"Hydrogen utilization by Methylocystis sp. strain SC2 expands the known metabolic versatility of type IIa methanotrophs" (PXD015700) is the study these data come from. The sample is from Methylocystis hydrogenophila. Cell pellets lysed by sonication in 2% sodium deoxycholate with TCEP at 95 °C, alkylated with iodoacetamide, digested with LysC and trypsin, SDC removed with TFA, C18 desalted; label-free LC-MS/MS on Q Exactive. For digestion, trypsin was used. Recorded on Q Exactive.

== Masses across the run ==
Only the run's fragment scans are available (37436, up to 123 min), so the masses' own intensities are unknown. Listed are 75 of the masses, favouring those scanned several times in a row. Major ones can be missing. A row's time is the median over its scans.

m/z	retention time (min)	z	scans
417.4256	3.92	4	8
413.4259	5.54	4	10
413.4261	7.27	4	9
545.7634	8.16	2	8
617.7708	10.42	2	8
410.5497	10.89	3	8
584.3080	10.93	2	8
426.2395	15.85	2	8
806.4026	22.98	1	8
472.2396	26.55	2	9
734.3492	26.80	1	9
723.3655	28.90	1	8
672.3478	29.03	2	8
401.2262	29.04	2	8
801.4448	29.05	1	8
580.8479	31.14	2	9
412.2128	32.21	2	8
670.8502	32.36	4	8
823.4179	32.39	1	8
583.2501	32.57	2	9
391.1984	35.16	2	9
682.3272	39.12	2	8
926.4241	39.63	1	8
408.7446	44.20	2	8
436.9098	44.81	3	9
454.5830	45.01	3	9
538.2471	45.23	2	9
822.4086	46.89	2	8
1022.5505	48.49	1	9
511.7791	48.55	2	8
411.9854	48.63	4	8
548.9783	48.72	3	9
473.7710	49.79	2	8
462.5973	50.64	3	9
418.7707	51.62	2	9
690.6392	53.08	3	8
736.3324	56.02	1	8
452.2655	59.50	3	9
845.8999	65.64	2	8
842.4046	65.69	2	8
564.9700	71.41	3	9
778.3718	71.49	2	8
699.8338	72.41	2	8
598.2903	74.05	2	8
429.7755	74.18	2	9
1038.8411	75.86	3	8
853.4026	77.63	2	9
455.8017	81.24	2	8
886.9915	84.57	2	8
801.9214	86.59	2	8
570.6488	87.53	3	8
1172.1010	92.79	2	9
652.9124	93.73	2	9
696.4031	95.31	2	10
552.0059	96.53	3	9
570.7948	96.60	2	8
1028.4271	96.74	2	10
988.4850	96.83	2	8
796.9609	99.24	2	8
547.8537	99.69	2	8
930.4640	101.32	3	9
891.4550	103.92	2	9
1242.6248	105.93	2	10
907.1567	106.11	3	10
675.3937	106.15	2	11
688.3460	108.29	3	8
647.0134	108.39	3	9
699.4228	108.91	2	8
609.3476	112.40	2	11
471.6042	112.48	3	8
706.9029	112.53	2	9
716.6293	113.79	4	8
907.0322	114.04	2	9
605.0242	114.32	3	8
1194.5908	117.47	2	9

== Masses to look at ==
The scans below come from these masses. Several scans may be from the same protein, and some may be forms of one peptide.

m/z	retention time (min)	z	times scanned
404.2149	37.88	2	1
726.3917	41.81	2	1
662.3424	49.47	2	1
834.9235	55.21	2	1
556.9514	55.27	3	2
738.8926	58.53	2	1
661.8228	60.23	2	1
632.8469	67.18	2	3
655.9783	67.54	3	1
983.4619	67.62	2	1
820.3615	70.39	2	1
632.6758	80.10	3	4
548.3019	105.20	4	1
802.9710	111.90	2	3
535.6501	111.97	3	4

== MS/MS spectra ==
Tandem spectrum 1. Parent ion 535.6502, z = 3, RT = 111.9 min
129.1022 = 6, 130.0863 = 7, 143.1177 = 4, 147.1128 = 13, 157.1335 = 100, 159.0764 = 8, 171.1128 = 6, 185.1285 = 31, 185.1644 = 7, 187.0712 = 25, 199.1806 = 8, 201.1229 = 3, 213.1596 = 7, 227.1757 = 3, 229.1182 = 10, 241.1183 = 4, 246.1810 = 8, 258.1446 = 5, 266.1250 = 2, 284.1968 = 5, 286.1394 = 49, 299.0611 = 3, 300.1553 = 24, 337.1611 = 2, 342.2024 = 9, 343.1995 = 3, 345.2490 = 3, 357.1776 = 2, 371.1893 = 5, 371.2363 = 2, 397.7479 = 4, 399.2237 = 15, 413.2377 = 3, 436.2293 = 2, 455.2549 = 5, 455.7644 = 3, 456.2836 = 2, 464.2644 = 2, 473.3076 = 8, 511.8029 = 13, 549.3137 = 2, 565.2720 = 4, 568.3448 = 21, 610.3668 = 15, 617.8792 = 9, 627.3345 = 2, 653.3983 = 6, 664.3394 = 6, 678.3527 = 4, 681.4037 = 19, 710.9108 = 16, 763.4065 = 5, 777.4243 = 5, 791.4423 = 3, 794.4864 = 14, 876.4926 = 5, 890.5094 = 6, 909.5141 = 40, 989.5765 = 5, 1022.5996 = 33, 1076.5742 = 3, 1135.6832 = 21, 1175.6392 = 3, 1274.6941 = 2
Candidates:
- ALDAVLLDLAHQVVK: confident
Source protein: Arginine biosynthesis bifunctional protein ArgJ (argJ, A0ABX6EEW3, Methylocystis rosea)
Peaks accounted for:
y1 +K	147.1128
y2 +V	246.1810
y3 +V	345.2490
y4 +Q	473.3076
y5 +H	610.3668
y6 +A	681.4037
y7 +L	794.4864
y7++	397.7479
y8 +D	909.5141
y9 +L	1022.5996
y9++	511.8029
y10 +L	1135.6832
y10++	568.3448
y11++ +V	617.8792
y12++ +A	653.3983
y13++ +D	710.9108
b2 +AL	185.1285
b3 +D	300.1553
b4 +A	371.1893
y1-H2O	129.1022
y1-NH3	130.0863
y4-NH3	456.2836
a2	157.1335
a4	343.1995
internal-AV-CO	143.1177
internal-DA-CO	159.0764
internal-AV	171.1128
internal-VL-CO	185.1644
internal-DA	187.0712
internal-LL-CO	199.1806
internal-LD-CO	201.1229
internal-VL	213.1596
internal-LL	227.1757
internal-LD	229.1182
internal-HQ	266.1250
internal-AVL	284.1968
internal-DAV	286.1394
internal-AHQ	337.1611
internal-LLD	342.2024
internal-LDAV	399.2237
internal-LDLA	413.2377
internal-AHQV	436.2293
internal-HQVV	464.2644

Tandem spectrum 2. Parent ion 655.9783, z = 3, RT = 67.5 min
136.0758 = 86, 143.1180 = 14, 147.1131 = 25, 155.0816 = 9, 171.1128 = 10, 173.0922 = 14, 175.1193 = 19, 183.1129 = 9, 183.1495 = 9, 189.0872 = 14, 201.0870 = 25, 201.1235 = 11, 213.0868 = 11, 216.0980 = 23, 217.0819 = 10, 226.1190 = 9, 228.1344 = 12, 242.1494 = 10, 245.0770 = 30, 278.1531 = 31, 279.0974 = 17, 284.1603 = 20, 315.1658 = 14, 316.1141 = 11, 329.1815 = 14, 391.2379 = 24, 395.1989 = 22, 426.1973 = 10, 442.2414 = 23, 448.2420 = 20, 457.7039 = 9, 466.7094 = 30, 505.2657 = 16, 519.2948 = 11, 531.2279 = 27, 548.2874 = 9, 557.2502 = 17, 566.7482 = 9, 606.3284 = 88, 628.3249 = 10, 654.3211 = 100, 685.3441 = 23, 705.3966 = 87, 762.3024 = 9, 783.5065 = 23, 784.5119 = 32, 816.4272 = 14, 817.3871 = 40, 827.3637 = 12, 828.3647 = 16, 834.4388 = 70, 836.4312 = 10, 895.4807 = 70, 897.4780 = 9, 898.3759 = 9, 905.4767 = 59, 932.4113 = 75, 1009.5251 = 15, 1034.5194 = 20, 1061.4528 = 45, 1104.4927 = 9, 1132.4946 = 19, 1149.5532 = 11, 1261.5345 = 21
Candidates:
- GLRDPDYDEAEVSQIMK: confident
Source protein: Arginine biosynthesis bifunctional protein ArgJ (argJ, A0ABX6EEW3, Methylocystis rosea)
Peaks accounted for:
y1 +K	147.1131
y2 +M	278.1531
y3 +I	391.2379
y4 +Q	519.2948
y5 +S	606.3284
y6 +V	705.3966
y7 +E	834.4388
y8 +A	905.4767
y9 +E	1034.5194
y10 +D	1149.5532
b2 +GL	171.1128
b4 +RD	442.2414
b6 +PD	654.3211
b7 +Y	817.3871
b8 +D	932.4113
b8++	466.7094
b9 +E	1061.4528
b9++	531.2279
b10 +A	1132.4946
b10++	566.7482
b11 +E	1261.5345
y7-H2O	816.4272
b8-H2O++	457.7039
a2	143.1180
a10	1104.4927
internal-EA-CO	173.0922
internal-EA	201.0870
internal-DP	213.0868
internal-SQ	216.0980
internal-DE-CO	217.0819
internal-QI	242.1494
internal-DE	245.0770
internal-DY	279.0974
internal-VSQ	315.1658
internal-DEA	316.1141
internal-SQI	329.1815
imm. Y	136.0758

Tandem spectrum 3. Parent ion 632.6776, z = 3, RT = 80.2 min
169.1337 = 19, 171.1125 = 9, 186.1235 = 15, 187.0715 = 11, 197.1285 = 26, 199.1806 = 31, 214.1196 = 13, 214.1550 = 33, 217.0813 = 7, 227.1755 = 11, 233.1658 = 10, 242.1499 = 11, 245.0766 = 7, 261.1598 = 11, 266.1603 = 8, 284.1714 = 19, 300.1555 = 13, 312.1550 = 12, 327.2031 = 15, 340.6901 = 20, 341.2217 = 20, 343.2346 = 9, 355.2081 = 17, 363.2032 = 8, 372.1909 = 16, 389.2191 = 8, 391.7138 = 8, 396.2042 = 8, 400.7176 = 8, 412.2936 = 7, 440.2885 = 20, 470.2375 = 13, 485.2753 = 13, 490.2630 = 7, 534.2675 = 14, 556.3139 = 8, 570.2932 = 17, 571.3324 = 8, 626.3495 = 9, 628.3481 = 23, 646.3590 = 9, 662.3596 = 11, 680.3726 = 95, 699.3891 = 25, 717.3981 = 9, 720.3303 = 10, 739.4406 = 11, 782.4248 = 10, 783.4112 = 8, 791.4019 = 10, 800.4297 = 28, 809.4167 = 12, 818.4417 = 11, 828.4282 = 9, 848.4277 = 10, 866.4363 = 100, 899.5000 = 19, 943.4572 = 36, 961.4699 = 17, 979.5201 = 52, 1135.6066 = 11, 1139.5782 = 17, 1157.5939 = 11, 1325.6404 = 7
Candidates:
- QIFLASTGVIGEPLDAHK: confident
Source protein: Arginine biosynthesis bifunctional protein ArgJ (argJ, A0ABX6EEW3, Methylocystis rosea)
Peaks accounted for:
y2 +HK	284.1714
y3 +A	355.2081
y4 +D	470.2375
y6 +PL	680.3726
y6++	340.6901
y7 +E	809.4167
y8 +G	866.4363
y9 +I	979.5201
y9++	490.2630
y11 +GV	1135.6066
b2 +QI	242.1499
b3 +F	389.2191
b8	818.4417
y2-H2O	266.1603
y7-H2O	791.4019
y7-H2O++	396.2042
y8-H2O	848.4277
b3-NH3	372.1909
b4-NH3	485.2753
b5-NH3	556.3139
b8-H2O	800.4297
b9-H2O	899.5000
a2	214.1550
internal-IG	171.1125
internal-GE	187.0715
internal-IF-CO	233.1658
internal-IF	261.1598
internal-IGE	300.1555
internal-GVIG	327.2031
internal-PLDAH	534.2675

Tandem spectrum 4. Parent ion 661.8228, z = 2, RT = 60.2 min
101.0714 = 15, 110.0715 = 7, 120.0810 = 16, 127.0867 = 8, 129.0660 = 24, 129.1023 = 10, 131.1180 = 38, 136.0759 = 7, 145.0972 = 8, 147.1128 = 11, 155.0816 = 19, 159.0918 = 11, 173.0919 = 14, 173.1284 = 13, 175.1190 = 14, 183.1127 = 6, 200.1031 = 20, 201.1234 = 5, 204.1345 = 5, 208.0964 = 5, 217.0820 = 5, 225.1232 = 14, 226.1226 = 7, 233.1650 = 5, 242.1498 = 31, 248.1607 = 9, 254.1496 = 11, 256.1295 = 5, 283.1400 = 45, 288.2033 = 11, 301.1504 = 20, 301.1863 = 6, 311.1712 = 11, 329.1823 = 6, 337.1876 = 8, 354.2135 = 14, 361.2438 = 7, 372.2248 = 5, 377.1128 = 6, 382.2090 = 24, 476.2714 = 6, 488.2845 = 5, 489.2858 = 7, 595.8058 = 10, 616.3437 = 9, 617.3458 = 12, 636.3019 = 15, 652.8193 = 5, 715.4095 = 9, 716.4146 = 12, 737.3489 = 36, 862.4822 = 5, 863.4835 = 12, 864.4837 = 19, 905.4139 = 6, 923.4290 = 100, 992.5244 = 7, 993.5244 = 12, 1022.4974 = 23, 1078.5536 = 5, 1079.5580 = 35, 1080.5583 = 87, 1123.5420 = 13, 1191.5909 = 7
Candidates:
- GAATVWTC[+57.0215]DLTK: confident
Source protein: Arginine biosynthesis bifunctional protein ArgJ (argJ, A0ABX6EEW3, Methylocystis rosea)
Peaks accounted for:
y1 +K	147.1128
y2 +T	248.1607
y3 +L	361.2438
y4 +D	476.2714
y5 +C[+57.0215]	636.3019
y6 +T	737.3489
y7 +W	923.4290
y8 +V	1022.4974
y9 +T	1123.5420
b2 +GA	129.0660
b3 +A	200.1031
b4 +T	301.1504
y1-H2O	129.1023
y7-H2O	905.4139
b4-H2O	283.1400
b5-H2O	382.2090
a2	101.0714
parent-H2O++	652.8193
internal-AT-CO	145.0972
internal-AT-H2O	155.0816
internal-AT	173.0919
internal-TV-CO	173.1284
internal-TV-H2O	183.1127
internal-TV	201.1234
internal-TC[+57.0215]D	377.1128
imm. W	159.0918

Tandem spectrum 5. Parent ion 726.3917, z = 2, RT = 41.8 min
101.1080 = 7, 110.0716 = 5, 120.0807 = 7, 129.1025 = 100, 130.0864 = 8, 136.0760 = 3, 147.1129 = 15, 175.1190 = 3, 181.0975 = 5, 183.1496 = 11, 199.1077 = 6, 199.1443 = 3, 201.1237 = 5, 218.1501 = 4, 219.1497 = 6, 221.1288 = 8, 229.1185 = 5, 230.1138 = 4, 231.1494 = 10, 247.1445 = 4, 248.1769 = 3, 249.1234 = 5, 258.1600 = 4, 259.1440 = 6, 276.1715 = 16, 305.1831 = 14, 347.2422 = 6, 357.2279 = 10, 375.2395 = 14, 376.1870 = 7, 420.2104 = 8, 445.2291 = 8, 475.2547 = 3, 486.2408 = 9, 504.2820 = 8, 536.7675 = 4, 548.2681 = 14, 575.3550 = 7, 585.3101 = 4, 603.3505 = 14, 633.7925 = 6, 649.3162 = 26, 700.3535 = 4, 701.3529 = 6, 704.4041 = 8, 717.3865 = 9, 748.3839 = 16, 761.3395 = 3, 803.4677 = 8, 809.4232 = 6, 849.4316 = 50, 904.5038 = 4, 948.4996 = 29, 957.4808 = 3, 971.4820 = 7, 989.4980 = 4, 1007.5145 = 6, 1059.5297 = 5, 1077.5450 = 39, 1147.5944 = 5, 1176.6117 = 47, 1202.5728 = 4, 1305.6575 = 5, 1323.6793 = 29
Candidates:
- KFVEVTVTGADSAK: confident
Source protein: Arginine biosynthesis bifunctional protein ArgJ (argJ, A0ABX6EEW3, Methylocystis rosea)
Peaks accounted for:
y1 +K	147.1129
y2 +A	218.1501
y3 +S	305.1831
y4 +D	420.2104
y6 +GA	548.2681
y7 +T	649.3162
y8 +V	748.3839
y9 +T	849.4316
y10 +V	948.4996
y11 +E	1077.5450
y12 +V	1176.6117
y13 +F	1323.6793
b2 +KF	276.1715
b3 +V	375.2395
b4 +E	504.2820
b5 +V	603.3505
b6 +T	704.4041
b7 +V	803.4677
b11	1147.5944
y1-H2O	129.1025
y1-NH3	130.0864
y2-NH3	201.1237
y11-H2O	1059.5297
b2-H2O	258.1600
b2-NH3	259.1440
b3-H2O	357.2279
a1	101.1080
a2	248.1769
a3	347.2422
a5	575.3550
parent-H2O++	717.3865
internal-FV-CO	219.1497
internal-VE	229.1185
internal-TGA	230.1138
internal-FV	247.1445
internal-FVE	376.1870
internal-FVEV	475.2547
imm. F	120.0807

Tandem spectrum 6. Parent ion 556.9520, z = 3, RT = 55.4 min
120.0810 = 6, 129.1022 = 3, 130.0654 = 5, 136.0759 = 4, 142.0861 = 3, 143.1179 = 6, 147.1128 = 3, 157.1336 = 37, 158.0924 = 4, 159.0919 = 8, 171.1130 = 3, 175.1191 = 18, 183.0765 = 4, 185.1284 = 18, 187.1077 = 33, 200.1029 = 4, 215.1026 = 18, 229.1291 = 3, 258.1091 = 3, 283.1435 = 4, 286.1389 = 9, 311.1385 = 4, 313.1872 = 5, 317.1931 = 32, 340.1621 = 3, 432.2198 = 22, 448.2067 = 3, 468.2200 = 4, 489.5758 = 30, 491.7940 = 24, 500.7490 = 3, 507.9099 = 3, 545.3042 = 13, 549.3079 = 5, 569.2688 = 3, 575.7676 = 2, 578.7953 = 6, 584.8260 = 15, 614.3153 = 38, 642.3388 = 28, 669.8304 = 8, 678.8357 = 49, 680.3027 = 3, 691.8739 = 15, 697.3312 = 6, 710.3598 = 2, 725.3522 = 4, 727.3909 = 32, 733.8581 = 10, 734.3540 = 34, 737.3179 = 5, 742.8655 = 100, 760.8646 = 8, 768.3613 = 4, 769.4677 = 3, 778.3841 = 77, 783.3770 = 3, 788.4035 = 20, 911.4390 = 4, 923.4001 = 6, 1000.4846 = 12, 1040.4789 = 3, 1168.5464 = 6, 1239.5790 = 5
Candidates:
- LAQEARPDGWLDAAR: confident
Source protein: Arginine biosynthesis bifunctional protein ArgJ (argJ, A0ABX6EEW3, Methylocystis rosea)
Peaks accounted for:
y1 +R	175.1191
y3 +AA	317.1931
y4 +D	432.2198
y5 +L	545.3042
y7 +GW	788.4035
y9 +PD	1000.4846
y9++	500.7490
y10++ +R	578.7953
y11++ +A	614.3153
y12++ +E	678.8357
y13++ +Q	742.8655
y14++ +A	778.3841
b2 +LA	185.1284
b3 +Q	313.1872
y1-NH3	158.0924
y2-NH3	229.1291
y12-H2O++	669.8304
y13-H2O++	733.8581
y13-NH3++	734.3540
a2	157.1336
internal-AQ	200.1029
internal-QE	258.1091
internal-PDGWL	569.2688
imm. W	159.0919

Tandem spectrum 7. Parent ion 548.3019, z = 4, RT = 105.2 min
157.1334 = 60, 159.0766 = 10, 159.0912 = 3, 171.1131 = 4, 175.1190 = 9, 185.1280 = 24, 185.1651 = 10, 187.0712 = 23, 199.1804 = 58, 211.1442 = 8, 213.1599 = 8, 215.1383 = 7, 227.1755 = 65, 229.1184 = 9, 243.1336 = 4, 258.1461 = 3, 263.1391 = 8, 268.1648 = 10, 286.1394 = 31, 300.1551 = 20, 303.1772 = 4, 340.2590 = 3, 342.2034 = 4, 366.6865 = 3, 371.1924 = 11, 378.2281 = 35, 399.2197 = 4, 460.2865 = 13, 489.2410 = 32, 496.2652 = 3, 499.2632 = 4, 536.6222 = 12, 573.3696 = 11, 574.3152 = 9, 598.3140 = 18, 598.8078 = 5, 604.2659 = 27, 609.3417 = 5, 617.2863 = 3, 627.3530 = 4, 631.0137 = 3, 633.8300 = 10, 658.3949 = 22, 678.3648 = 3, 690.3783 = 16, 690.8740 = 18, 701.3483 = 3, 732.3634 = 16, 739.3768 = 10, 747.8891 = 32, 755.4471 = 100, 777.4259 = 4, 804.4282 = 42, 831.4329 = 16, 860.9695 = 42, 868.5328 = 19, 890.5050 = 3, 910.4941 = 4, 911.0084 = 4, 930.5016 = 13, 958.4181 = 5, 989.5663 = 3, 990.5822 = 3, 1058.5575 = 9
Against scan 1, this peptide measures about 585.25 Da heavier. Shared peaks include that scan's b2, b3 and b4. Moved by the same mass, divided by the ion's charge: scan 1's y1 to 732.3634 (y7 here), y2 to 831.4329 (y8 here), y3 to 930.5016 (y9 here), y4 to 1058.5575 (y10 here), y7++ to 690.3783 (y13++ here).
Candidates:
- ALDAVLLDLAHQVVKDGEGAR: confident
Source protein: Arginine biosynthesis bifunctional protein ArgJ (argJ, A0ABX6EEW3, Methylocystis rosea)
Peaks accounted for:
y1 +R	175.1190
y3 +GA	303.1772
y5 +GE	489.2410
y6 +D	604.2659
y7 +K	732.3634
y7++	366.6865
y8 +V	831.4329
y9 +V	930.5016
y10 +Q	1058.5575
y11++ +H	598.3140
y12++ +A	633.8300
y13++ +L	690.3783
y14++ +D	747.8891
y15++ +L	804.4282
y15+++	536.6222
y16++ +L	860.9695
y16+++	574.3152
y18+++ +AV	631.0137
b2 +AL	185.1280
b3 +D	300.1551
b4 +A	371.1924
y14-NH3++	739.3768
a2	157.1334
internal-DA-CO	159.0766
internal-AV	171.1131
internal-VL-CO	185.1651
internal-DA	187.0712
internal-LL-CO	199.1804
internal-VL	213.1599
internal-LL	227.1755
internal-LD	229.1184
internal-DAV	286.1394
internal-LLD	342.2034
y13++ 13C	690.8740

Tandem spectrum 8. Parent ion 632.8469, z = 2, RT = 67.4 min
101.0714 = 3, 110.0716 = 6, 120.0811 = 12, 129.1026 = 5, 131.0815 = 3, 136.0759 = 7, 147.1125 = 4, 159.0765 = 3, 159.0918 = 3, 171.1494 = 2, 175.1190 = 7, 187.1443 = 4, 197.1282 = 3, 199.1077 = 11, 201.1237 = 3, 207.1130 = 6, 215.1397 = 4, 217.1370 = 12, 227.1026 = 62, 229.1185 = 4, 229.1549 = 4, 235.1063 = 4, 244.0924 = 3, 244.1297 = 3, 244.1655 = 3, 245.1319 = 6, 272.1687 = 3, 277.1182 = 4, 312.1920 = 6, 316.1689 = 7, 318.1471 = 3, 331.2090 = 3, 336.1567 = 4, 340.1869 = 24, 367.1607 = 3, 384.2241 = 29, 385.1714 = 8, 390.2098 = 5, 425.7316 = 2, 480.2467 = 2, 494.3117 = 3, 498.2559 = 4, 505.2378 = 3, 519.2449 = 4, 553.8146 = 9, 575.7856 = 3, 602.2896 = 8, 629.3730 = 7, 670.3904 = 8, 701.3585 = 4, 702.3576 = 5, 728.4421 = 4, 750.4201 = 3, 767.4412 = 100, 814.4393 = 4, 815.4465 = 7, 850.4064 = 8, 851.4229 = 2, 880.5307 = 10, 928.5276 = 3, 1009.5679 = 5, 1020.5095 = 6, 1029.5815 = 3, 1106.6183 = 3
Candidates:
- SAPEIPPLEGVR: confident
Source protein: Arginine biosynthesis bifunctional protein ArgJ (argJ, A0ABX6EEW3, Methylocystis rosea)
Peaks accounted for:
y1 +R	175.1190
y3 +GV	331.2090
y6 +PLE	670.3904
y7 +P	767.4412
y7++	384.2241
y8 +I	880.5307
y9 +E	1009.5679
y10 +P	1106.6183
y10++	553.8146
b2 +SA	159.0765
b4 +PE	385.1714
b5 +I	498.2559
y7-NH3	750.4201
b4-H2O	367.1607
b5-H2O	480.2467
a2	131.0815
internal-PEI	340.1869

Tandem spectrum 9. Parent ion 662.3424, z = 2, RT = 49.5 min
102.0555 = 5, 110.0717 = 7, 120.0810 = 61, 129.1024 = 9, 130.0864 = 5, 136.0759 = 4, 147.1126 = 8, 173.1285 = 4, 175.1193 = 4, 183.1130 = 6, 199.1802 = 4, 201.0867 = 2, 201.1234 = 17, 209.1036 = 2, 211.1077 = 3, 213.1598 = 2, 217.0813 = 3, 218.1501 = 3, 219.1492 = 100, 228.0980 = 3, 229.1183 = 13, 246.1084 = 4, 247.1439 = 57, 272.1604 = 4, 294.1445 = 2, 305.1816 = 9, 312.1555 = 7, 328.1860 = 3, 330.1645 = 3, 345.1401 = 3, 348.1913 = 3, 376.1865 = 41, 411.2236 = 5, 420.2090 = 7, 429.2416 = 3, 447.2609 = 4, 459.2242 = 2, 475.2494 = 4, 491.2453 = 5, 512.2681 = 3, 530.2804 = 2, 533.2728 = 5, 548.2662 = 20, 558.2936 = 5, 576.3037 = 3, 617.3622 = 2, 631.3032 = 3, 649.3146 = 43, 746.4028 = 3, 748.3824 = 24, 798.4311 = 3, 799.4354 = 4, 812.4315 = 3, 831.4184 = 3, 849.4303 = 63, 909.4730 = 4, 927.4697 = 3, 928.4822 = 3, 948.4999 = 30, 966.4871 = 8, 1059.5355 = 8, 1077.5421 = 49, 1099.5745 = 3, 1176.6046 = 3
Compared with scan 5, this peptide measures about 128.10 Da lighter. The peaks in common include that scan's y4, y6, y7, y8, y9, y10, y11 and y12. Shifted by that mass: that scan's b3 to 247.1439 (b2 here), b4 to 376.1865 (b3 here), b5 to 475.2494 (b4 here), b6 to 576.3037 (b5 here).
Candidates:
- FVEVTVTGADSAK: confident
Source protein: Arginine biosynthesis bifunctional protein ArgJ (argJ, A0ABX6EEW3, Methylocystis rosea)
Peaks accounted for:
y1 +K	147.1126
y2 +A	218.1501
y3 +S	305.1816
y4 +D	420.2090
y5 +A	491.2453
y6 +G	548.2662
y7 +T	649.3146
y8 +V	748.3824
y9 +T	849.4303
y10 +V	948.4999
y11 +E	1077.5421
y12 +V	1176.6046
b2 +FV	247.1439
b3 +E	376.1865
b4 +V	475.2494
b5 +T	576.3037
y1-H2O	129.1024
y1-NH3	130.0864
y2-NH3	201.1234
y7-H2O	631.3032
y9-H2O	831.4184
y11-H2O	1059.5355
b5-H2O	558.2936
a2	219.1492
a3	348.1913
a4	447.2609
internal-VE-H2O	211.1077
internal-VE	229.1183
internal-EVT-H2O	312.1555
internal-VEV	328.1860
internal-EVT	330.1645
internal-TGAD	345.1401
imm. E	102.0555
imm. F	120.0810

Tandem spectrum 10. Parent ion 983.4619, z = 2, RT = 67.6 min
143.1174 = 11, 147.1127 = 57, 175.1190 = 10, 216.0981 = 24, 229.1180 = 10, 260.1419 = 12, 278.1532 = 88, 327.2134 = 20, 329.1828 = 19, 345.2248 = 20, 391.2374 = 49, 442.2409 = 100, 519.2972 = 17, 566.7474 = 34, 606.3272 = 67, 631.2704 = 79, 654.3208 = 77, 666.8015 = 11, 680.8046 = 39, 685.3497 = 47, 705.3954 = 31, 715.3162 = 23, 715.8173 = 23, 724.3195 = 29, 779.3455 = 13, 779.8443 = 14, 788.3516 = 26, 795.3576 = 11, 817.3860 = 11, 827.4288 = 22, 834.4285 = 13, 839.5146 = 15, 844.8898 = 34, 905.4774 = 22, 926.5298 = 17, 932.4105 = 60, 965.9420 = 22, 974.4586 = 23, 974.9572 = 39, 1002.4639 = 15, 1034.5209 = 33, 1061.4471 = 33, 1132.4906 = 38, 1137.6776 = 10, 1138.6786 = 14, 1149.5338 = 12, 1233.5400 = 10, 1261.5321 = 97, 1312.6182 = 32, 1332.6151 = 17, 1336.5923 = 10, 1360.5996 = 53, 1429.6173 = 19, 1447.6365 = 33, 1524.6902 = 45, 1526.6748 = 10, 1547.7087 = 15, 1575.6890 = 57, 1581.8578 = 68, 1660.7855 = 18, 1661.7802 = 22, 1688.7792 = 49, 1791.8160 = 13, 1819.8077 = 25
Same neutral mass as scan 2, at another charge and at about the same time. The peaks in common include scan 2's y1, y2, y3, y4, y5, y6, y8 and y9.
Candidates:
- GLRDPDYDEAEVSQIMK: confident
Source protein: Arginine biosynthesis bifunctional protein ArgJ (argJ, A0ABX6EEW3, Methylocystis rosea)
Peaks accounted for:
y1 +K	147.1127
y2 +M	278.1532
y3 +I	391.2374
y4 +Q	519.2972
y5 +S	606.3272
y6 +V	705.3954
y8 +AE	905.4774
y9 +E	1034.5209
y11 +YD	1312.6182
y13 +PD	1524.6902
b3 +GLR	327.2134
b4 +D	442.2409
b6 +PD	654.3208
b7 +Y	817.3860
b8 +D	932.4105
b9 +E	1061.4471
b10 +A	1132.4906
b10++	566.7474
b11 +E	1261.5321
b11++	631.2704
b12 +V	1360.5996
b12++	680.8046
b13 +S	1447.6365
b13++	724.3195
b14 +Q	1575.6890
b14++	788.3516
b15 +I	1688.7792
b15++	844.8898
b16 +M	1819.8077
y2-H2O	260.1419
b13-H2O	1429.6173
b13-H2O++	715.3162
b14-H2O++	779.3455
a2	143.1174
a11	1233.5400
a15	1660.7855
a16	1791.8160
parent-H2O++	974.4586
parent-NH3++	974.9572
internal-SQ	216.0981
internal-EV	229.1180
internal-SQI	329.1828
b13-H2O++ 13C	715.8173
b14-H2O++ 13C	779.8443
a15 13C	1661.7802

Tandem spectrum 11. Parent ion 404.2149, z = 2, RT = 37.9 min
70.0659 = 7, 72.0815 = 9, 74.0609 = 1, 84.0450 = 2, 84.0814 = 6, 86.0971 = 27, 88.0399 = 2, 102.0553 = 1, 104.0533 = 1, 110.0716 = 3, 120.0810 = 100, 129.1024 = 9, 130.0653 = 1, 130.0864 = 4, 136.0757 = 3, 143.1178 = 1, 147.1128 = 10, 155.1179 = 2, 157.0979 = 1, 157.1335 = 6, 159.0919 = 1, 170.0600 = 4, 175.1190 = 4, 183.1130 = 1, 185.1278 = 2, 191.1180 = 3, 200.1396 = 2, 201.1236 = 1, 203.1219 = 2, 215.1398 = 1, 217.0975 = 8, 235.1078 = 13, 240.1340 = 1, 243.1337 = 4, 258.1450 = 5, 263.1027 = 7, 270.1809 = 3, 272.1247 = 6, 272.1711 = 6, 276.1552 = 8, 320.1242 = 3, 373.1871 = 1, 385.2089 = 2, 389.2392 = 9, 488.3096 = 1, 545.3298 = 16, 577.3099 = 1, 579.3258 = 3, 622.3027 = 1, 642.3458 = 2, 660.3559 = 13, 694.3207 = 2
Candidates:
- FDGVLEK: confident
Source protein: a variant or close relative of Arginine biosynthesis bifunctional protein ArgJ (argJ, A0ABX6EEW3, Methylocystis rosea)
Peaks accounted for:
y1 +K	147.1128
y2 +E	276.1552
y3 +L	389.2392
y4 +V	488.3096
y5 +G	545.3298
y6 +D	660.3559
b2 +FD	263.1027
b3 +G	320.1242
y1-H2O	129.1024
y1-NH3	130.0864
y2-H2O	258.1450
y6-H2O	642.3458
a2	235.1078
internal-GV	157.0979
internal-LE-CO	215.1398
internal-LE	243.1337
internal-GVL	270.1809
internal-DGV	272.1247
internal-DGVL	385.2089
imm. V	72.0815
imm. E-H2O	84.0450
imm. K-NH3	84.0814
imm. L/I	86.0971
imm. D	88.0399
imm. E	102.0553
imm. F	120.0810

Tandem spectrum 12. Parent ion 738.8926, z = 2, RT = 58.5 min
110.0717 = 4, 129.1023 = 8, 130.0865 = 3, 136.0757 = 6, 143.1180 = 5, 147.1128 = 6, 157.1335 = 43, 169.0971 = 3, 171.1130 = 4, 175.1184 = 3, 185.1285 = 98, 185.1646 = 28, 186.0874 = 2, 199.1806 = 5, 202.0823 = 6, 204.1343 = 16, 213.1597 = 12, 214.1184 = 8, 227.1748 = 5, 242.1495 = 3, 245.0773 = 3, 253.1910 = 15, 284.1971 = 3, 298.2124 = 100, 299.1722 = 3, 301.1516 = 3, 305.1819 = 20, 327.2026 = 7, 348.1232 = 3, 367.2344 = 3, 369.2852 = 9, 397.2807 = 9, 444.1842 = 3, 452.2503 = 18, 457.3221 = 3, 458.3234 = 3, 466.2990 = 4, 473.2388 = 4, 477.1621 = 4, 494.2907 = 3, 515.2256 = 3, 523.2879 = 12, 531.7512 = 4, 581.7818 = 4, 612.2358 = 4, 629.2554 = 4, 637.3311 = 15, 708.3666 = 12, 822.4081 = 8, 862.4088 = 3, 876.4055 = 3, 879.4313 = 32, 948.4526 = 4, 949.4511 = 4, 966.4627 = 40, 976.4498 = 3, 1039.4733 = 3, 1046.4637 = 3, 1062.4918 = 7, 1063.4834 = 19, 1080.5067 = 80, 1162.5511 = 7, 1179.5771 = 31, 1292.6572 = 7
Candidates:
- ALLVNSGNANAFTGK: confident
Source protein: Arginine biosynthesis bifunctional protein ArgJ (argJ, A0ABX6EEW3, Methylocystis rosea)
Peaks accounted for:
y1 +K	147.1128
y2 +G	204.1343
y3 +T	305.1819
y4 +F	452.2503
y5 +A	523.2879
y6 +N	637.3311
y7 +A	708.3666
y8 +N	822.4081
y9 +G	879.4313
y10 +S	966.4627
y11 +N	1080.5067
y12 +V	1179.5771
y13 +L	1292.6572
b2 +AL	185.1285
b3 +L	298.2124
b4 +V	397.2807
y1-H2O	129.1023
y1-NH3	130.0865
y9-NH3	862.4088
y10-H2O	948.4526
y11-H2O	1062.4918
y11-NH3	1063.4834
y11-H2O++	531.7512
y12-NH3	1162.5511
y12-NH3++	581.7818
a2	157.1335
a4	369.2852
internal-LV-CO	185.1646
internal-NA	186.0874
internal-LL-CO	199.1806
internal-NS	202.0823
internal-LV	213.1597
internal-VN	214.1184
internal-LL	227.1748
internal-VNS	301.1516
internal-LVN	327.2026
y10-H2O 13C	949.4511

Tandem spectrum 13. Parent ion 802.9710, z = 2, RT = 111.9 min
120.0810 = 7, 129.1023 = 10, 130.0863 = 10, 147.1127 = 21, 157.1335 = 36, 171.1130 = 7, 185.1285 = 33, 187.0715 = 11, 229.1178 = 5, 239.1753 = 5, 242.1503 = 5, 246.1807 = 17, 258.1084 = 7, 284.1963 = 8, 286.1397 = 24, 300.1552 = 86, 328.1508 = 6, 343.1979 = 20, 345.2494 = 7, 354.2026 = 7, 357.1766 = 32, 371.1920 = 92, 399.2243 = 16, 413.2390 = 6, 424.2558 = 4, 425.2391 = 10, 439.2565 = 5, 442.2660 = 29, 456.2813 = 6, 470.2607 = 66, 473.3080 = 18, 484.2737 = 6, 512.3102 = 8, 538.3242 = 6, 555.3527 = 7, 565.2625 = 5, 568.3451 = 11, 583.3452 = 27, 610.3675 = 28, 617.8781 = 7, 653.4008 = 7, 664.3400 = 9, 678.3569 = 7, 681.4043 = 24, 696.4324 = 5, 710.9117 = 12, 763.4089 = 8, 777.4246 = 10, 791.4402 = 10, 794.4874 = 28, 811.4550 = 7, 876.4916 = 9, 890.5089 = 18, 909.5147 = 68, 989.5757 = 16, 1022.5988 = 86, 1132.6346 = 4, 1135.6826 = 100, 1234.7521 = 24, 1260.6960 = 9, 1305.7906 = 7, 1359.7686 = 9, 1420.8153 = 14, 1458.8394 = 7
Same neutral mass as scan 1, in a different charge state and at about the same time. Recurring here: that scan's y7, y8, y9, y10, y10++, y11++, y12++ and y13++.
Candidates:
- ALDAVLLDLAHQVVK: confident
Source protein: Arginine biosynthesis bifunctional protein ArgJ (argJ, A0ABX6EEW3, Methylocystis rosea)
Peaks accounted for:
y1 +K	147.1127
y2 +V	246.1807
y3 +V	345.2494
y4 +Q	473.3080
y5 +H	610.3675
y6 +A	681.4043
y7 +L	794.4874
y8 +D	909.5147
y9 +L	1022.5988
y10 +L	1135.6826
y10++	568.3451
y11 +V	1234.7521
y11++	617.8781
y12 +A	1305.7906
y12++	653.4008
y13 +D	1420.8153
y13++	710.9117
b2 +AL	185.1285
b3 +D	300.1552
b4 +A	371.1920
b5 +V	470.2607
b6 +L	583.3452
b7 +L	696.4324
b8 +D	811.4550
b11 +LAH	1132.6346
b12 +Q	1260.6960
b13 +V	1359.7686
b14 +V	1458.8394
y1-H2O	129.1023
y1-NH3	130.0863
y4-NH3	456.2813
a2	157.1335
a4	343.1979
a5	442.2660
a6	555.3527
internal-AV	171.1130
internal-DA	187.0715
internal-LD	229.1178
internal-AVL	284.1963
internal-DAV	286.1397
internal-LDAV	399.2243
internal-LDLA	413.2390

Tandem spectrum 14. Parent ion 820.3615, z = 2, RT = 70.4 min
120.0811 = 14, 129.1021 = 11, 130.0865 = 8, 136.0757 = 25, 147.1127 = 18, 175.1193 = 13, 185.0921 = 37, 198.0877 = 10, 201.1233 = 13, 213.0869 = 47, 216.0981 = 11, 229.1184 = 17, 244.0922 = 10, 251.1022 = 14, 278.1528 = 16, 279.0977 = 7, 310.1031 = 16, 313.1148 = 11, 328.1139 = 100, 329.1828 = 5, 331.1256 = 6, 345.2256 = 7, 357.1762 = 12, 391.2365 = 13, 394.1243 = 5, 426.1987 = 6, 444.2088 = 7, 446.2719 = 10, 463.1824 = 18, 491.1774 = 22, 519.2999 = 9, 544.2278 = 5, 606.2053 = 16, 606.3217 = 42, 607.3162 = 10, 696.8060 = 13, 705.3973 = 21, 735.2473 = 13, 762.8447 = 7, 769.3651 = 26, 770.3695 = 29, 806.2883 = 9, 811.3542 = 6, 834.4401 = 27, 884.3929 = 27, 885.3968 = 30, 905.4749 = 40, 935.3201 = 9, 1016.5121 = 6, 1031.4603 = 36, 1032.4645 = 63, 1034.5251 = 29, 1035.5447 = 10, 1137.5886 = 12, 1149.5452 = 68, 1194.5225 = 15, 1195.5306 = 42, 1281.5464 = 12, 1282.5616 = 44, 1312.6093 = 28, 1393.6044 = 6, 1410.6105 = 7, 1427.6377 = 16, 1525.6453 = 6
Compared with scan 10, the neutral mass is about 326.20 Da lighter. Recurring here: that scan's y2, y3, y4, y5, y6, y8, y9 and y11. Shifted by that mass: scan 10's b6 to 328.1139 (b3 here), b7 to 491.1774 (b4 here), b8 to 606.2053 (b5 here), b9 to 735.2473 (b6 here), b10 to 806.2883 (b7 here).
Candidates:
- DPDYDEAEVSQIMK: confident
Source protein: Arginine biosynthesis bifunctional protein ArgJ (argJ, A0ABX6EEW3, Methylocystis rosea)
Peaks accounted for:
y1 +K	147.1127
y2 +M	278.1528
y3 +I	391.2365
y4 +Q	519.2999
y5 +S	606.3217
y6 +V	705.3973
y7 +E	834.4401
y8 +A	905.4749
y9 +E	1034.5251
y10 +D	1149.5452
y11 +Y	1312.6093
y12 +D	1427.6377
y13++ +P	762.8447
b2 +DP	213.0869
b3 +D	328.1139
b4 +Y	491.1774
b5 +D	606.2053
b6 +E	735.2473
b7 +A	806.2883
b8 +E	935.3201
y1-H2O	129.1021
y1-NH3	130.0865
y9-H2O	1016.5121
y12-NH3	1410.6105
b3-H2O	310.1031
a2	185.0921
a4	463.1824
parent-H2O++	811.3542
internal-SQ-H2O	198.0877
internal-EV-CO	201.1233
internal-SQ	216.0981
internal-EV	229.1184
internal-DY-CO	251.1022
internal-DY	279.0977
internal-SQI	329.1828
internal-DYD	394.1243
internal-EVSQ	444.2088
imm. Y	136.0757

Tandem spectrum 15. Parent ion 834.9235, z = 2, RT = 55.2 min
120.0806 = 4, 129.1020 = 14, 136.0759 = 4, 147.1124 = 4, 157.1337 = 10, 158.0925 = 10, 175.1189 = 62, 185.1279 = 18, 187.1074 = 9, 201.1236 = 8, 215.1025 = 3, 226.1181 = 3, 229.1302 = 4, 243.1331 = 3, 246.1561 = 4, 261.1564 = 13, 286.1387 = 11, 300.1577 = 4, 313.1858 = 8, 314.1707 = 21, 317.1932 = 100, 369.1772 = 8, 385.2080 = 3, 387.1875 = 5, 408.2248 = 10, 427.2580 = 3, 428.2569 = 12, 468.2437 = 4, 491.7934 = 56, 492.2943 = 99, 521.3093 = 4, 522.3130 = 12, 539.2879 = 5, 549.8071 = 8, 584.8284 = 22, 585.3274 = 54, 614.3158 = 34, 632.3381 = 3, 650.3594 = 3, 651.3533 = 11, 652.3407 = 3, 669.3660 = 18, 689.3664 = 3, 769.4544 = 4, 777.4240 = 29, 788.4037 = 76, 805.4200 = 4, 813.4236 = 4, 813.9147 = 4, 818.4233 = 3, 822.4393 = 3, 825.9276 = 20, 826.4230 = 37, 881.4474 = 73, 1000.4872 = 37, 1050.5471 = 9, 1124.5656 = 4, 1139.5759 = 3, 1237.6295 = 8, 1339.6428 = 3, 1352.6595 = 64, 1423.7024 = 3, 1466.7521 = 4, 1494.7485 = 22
The same neutral mass as scan 6, in a different charge state and at about the same time. The peaks in common include scan 6's b2, b3, y1, y3, y7, y9 and y11++.
Candidates:
- LAQEARPDGWLDAAR: confident
Source protein: Arginine biosynthesis bifunctional protein ArgJ (argJ, A0ABX6EEW3, Methylocystis rosea)
Peaks accounted for:
y1 +R	175.1189
y2 +A	246.1561
y3 +A	317.1932
y7	788.4037
y9 +PD	1000.4872
y11++ +AR	614.3158
b2 +LA	185.1279
b3 +Q	313.1858
b6 +EAR	669.3660
b8 +PD	881.4474
b11 +GWL	1237.6295
b12 +D	1352.6595
b13 +A	1423.7024
b14 +A	1494.7485
y1-NH3	158.0925
y2-NH3	229.1302
y10-NH3	1139.5759
y12-NH3	1339.6428
b6-H2O	651.3533
b6-NH3	652.3407
a2	157.1337
parent-H2O++	825.9276
parent-NH3++	826.4230
internal-LDA	300.1577

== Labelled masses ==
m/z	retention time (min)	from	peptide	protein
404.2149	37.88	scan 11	FDGVLEK	a variant or close relative of argJ
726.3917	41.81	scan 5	KFVEVTVTGADSAK	argJ
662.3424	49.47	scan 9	FVEVTVTGADSAK	argJ
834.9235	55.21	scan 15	LAQEARPDGWLDAAR	argJ
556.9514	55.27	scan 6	LAQEARPDGWLDAAR	argJ
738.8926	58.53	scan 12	ALLVNSGNANAFTGK	argJ
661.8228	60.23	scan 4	GAATVWTC[+57.0215]DLTK	argJ
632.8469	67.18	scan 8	SAPEIPPLEGVR	argJ
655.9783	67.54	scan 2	GLRDPDYDEAEVSQIMK	argJ
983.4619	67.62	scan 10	GLRDPDYDEAEVSQIMK	argJ
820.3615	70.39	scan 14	DPDYDEAEVSQIMK	argJ
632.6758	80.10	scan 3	QIFLASTGVIGEPLDAHK	argJ
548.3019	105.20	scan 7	ALDAVLLDLAHQVVKDGEGAR	argJ
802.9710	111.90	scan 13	ALDAVLLDLAHQVVK	argJ
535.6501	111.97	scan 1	ALDAVLLDLAHQVVK	argJ

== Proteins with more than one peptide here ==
- Scans 1, 2, 3, 4, 5, 6, 7, 8, 9, 10, 11, 12, 13, 14 and 15: 12 peptides of Arginine biosynthesis bifunctional protein ArgJ (argJ, A0ABX6EEW3, Methylocystis rosea) or of its close relatives.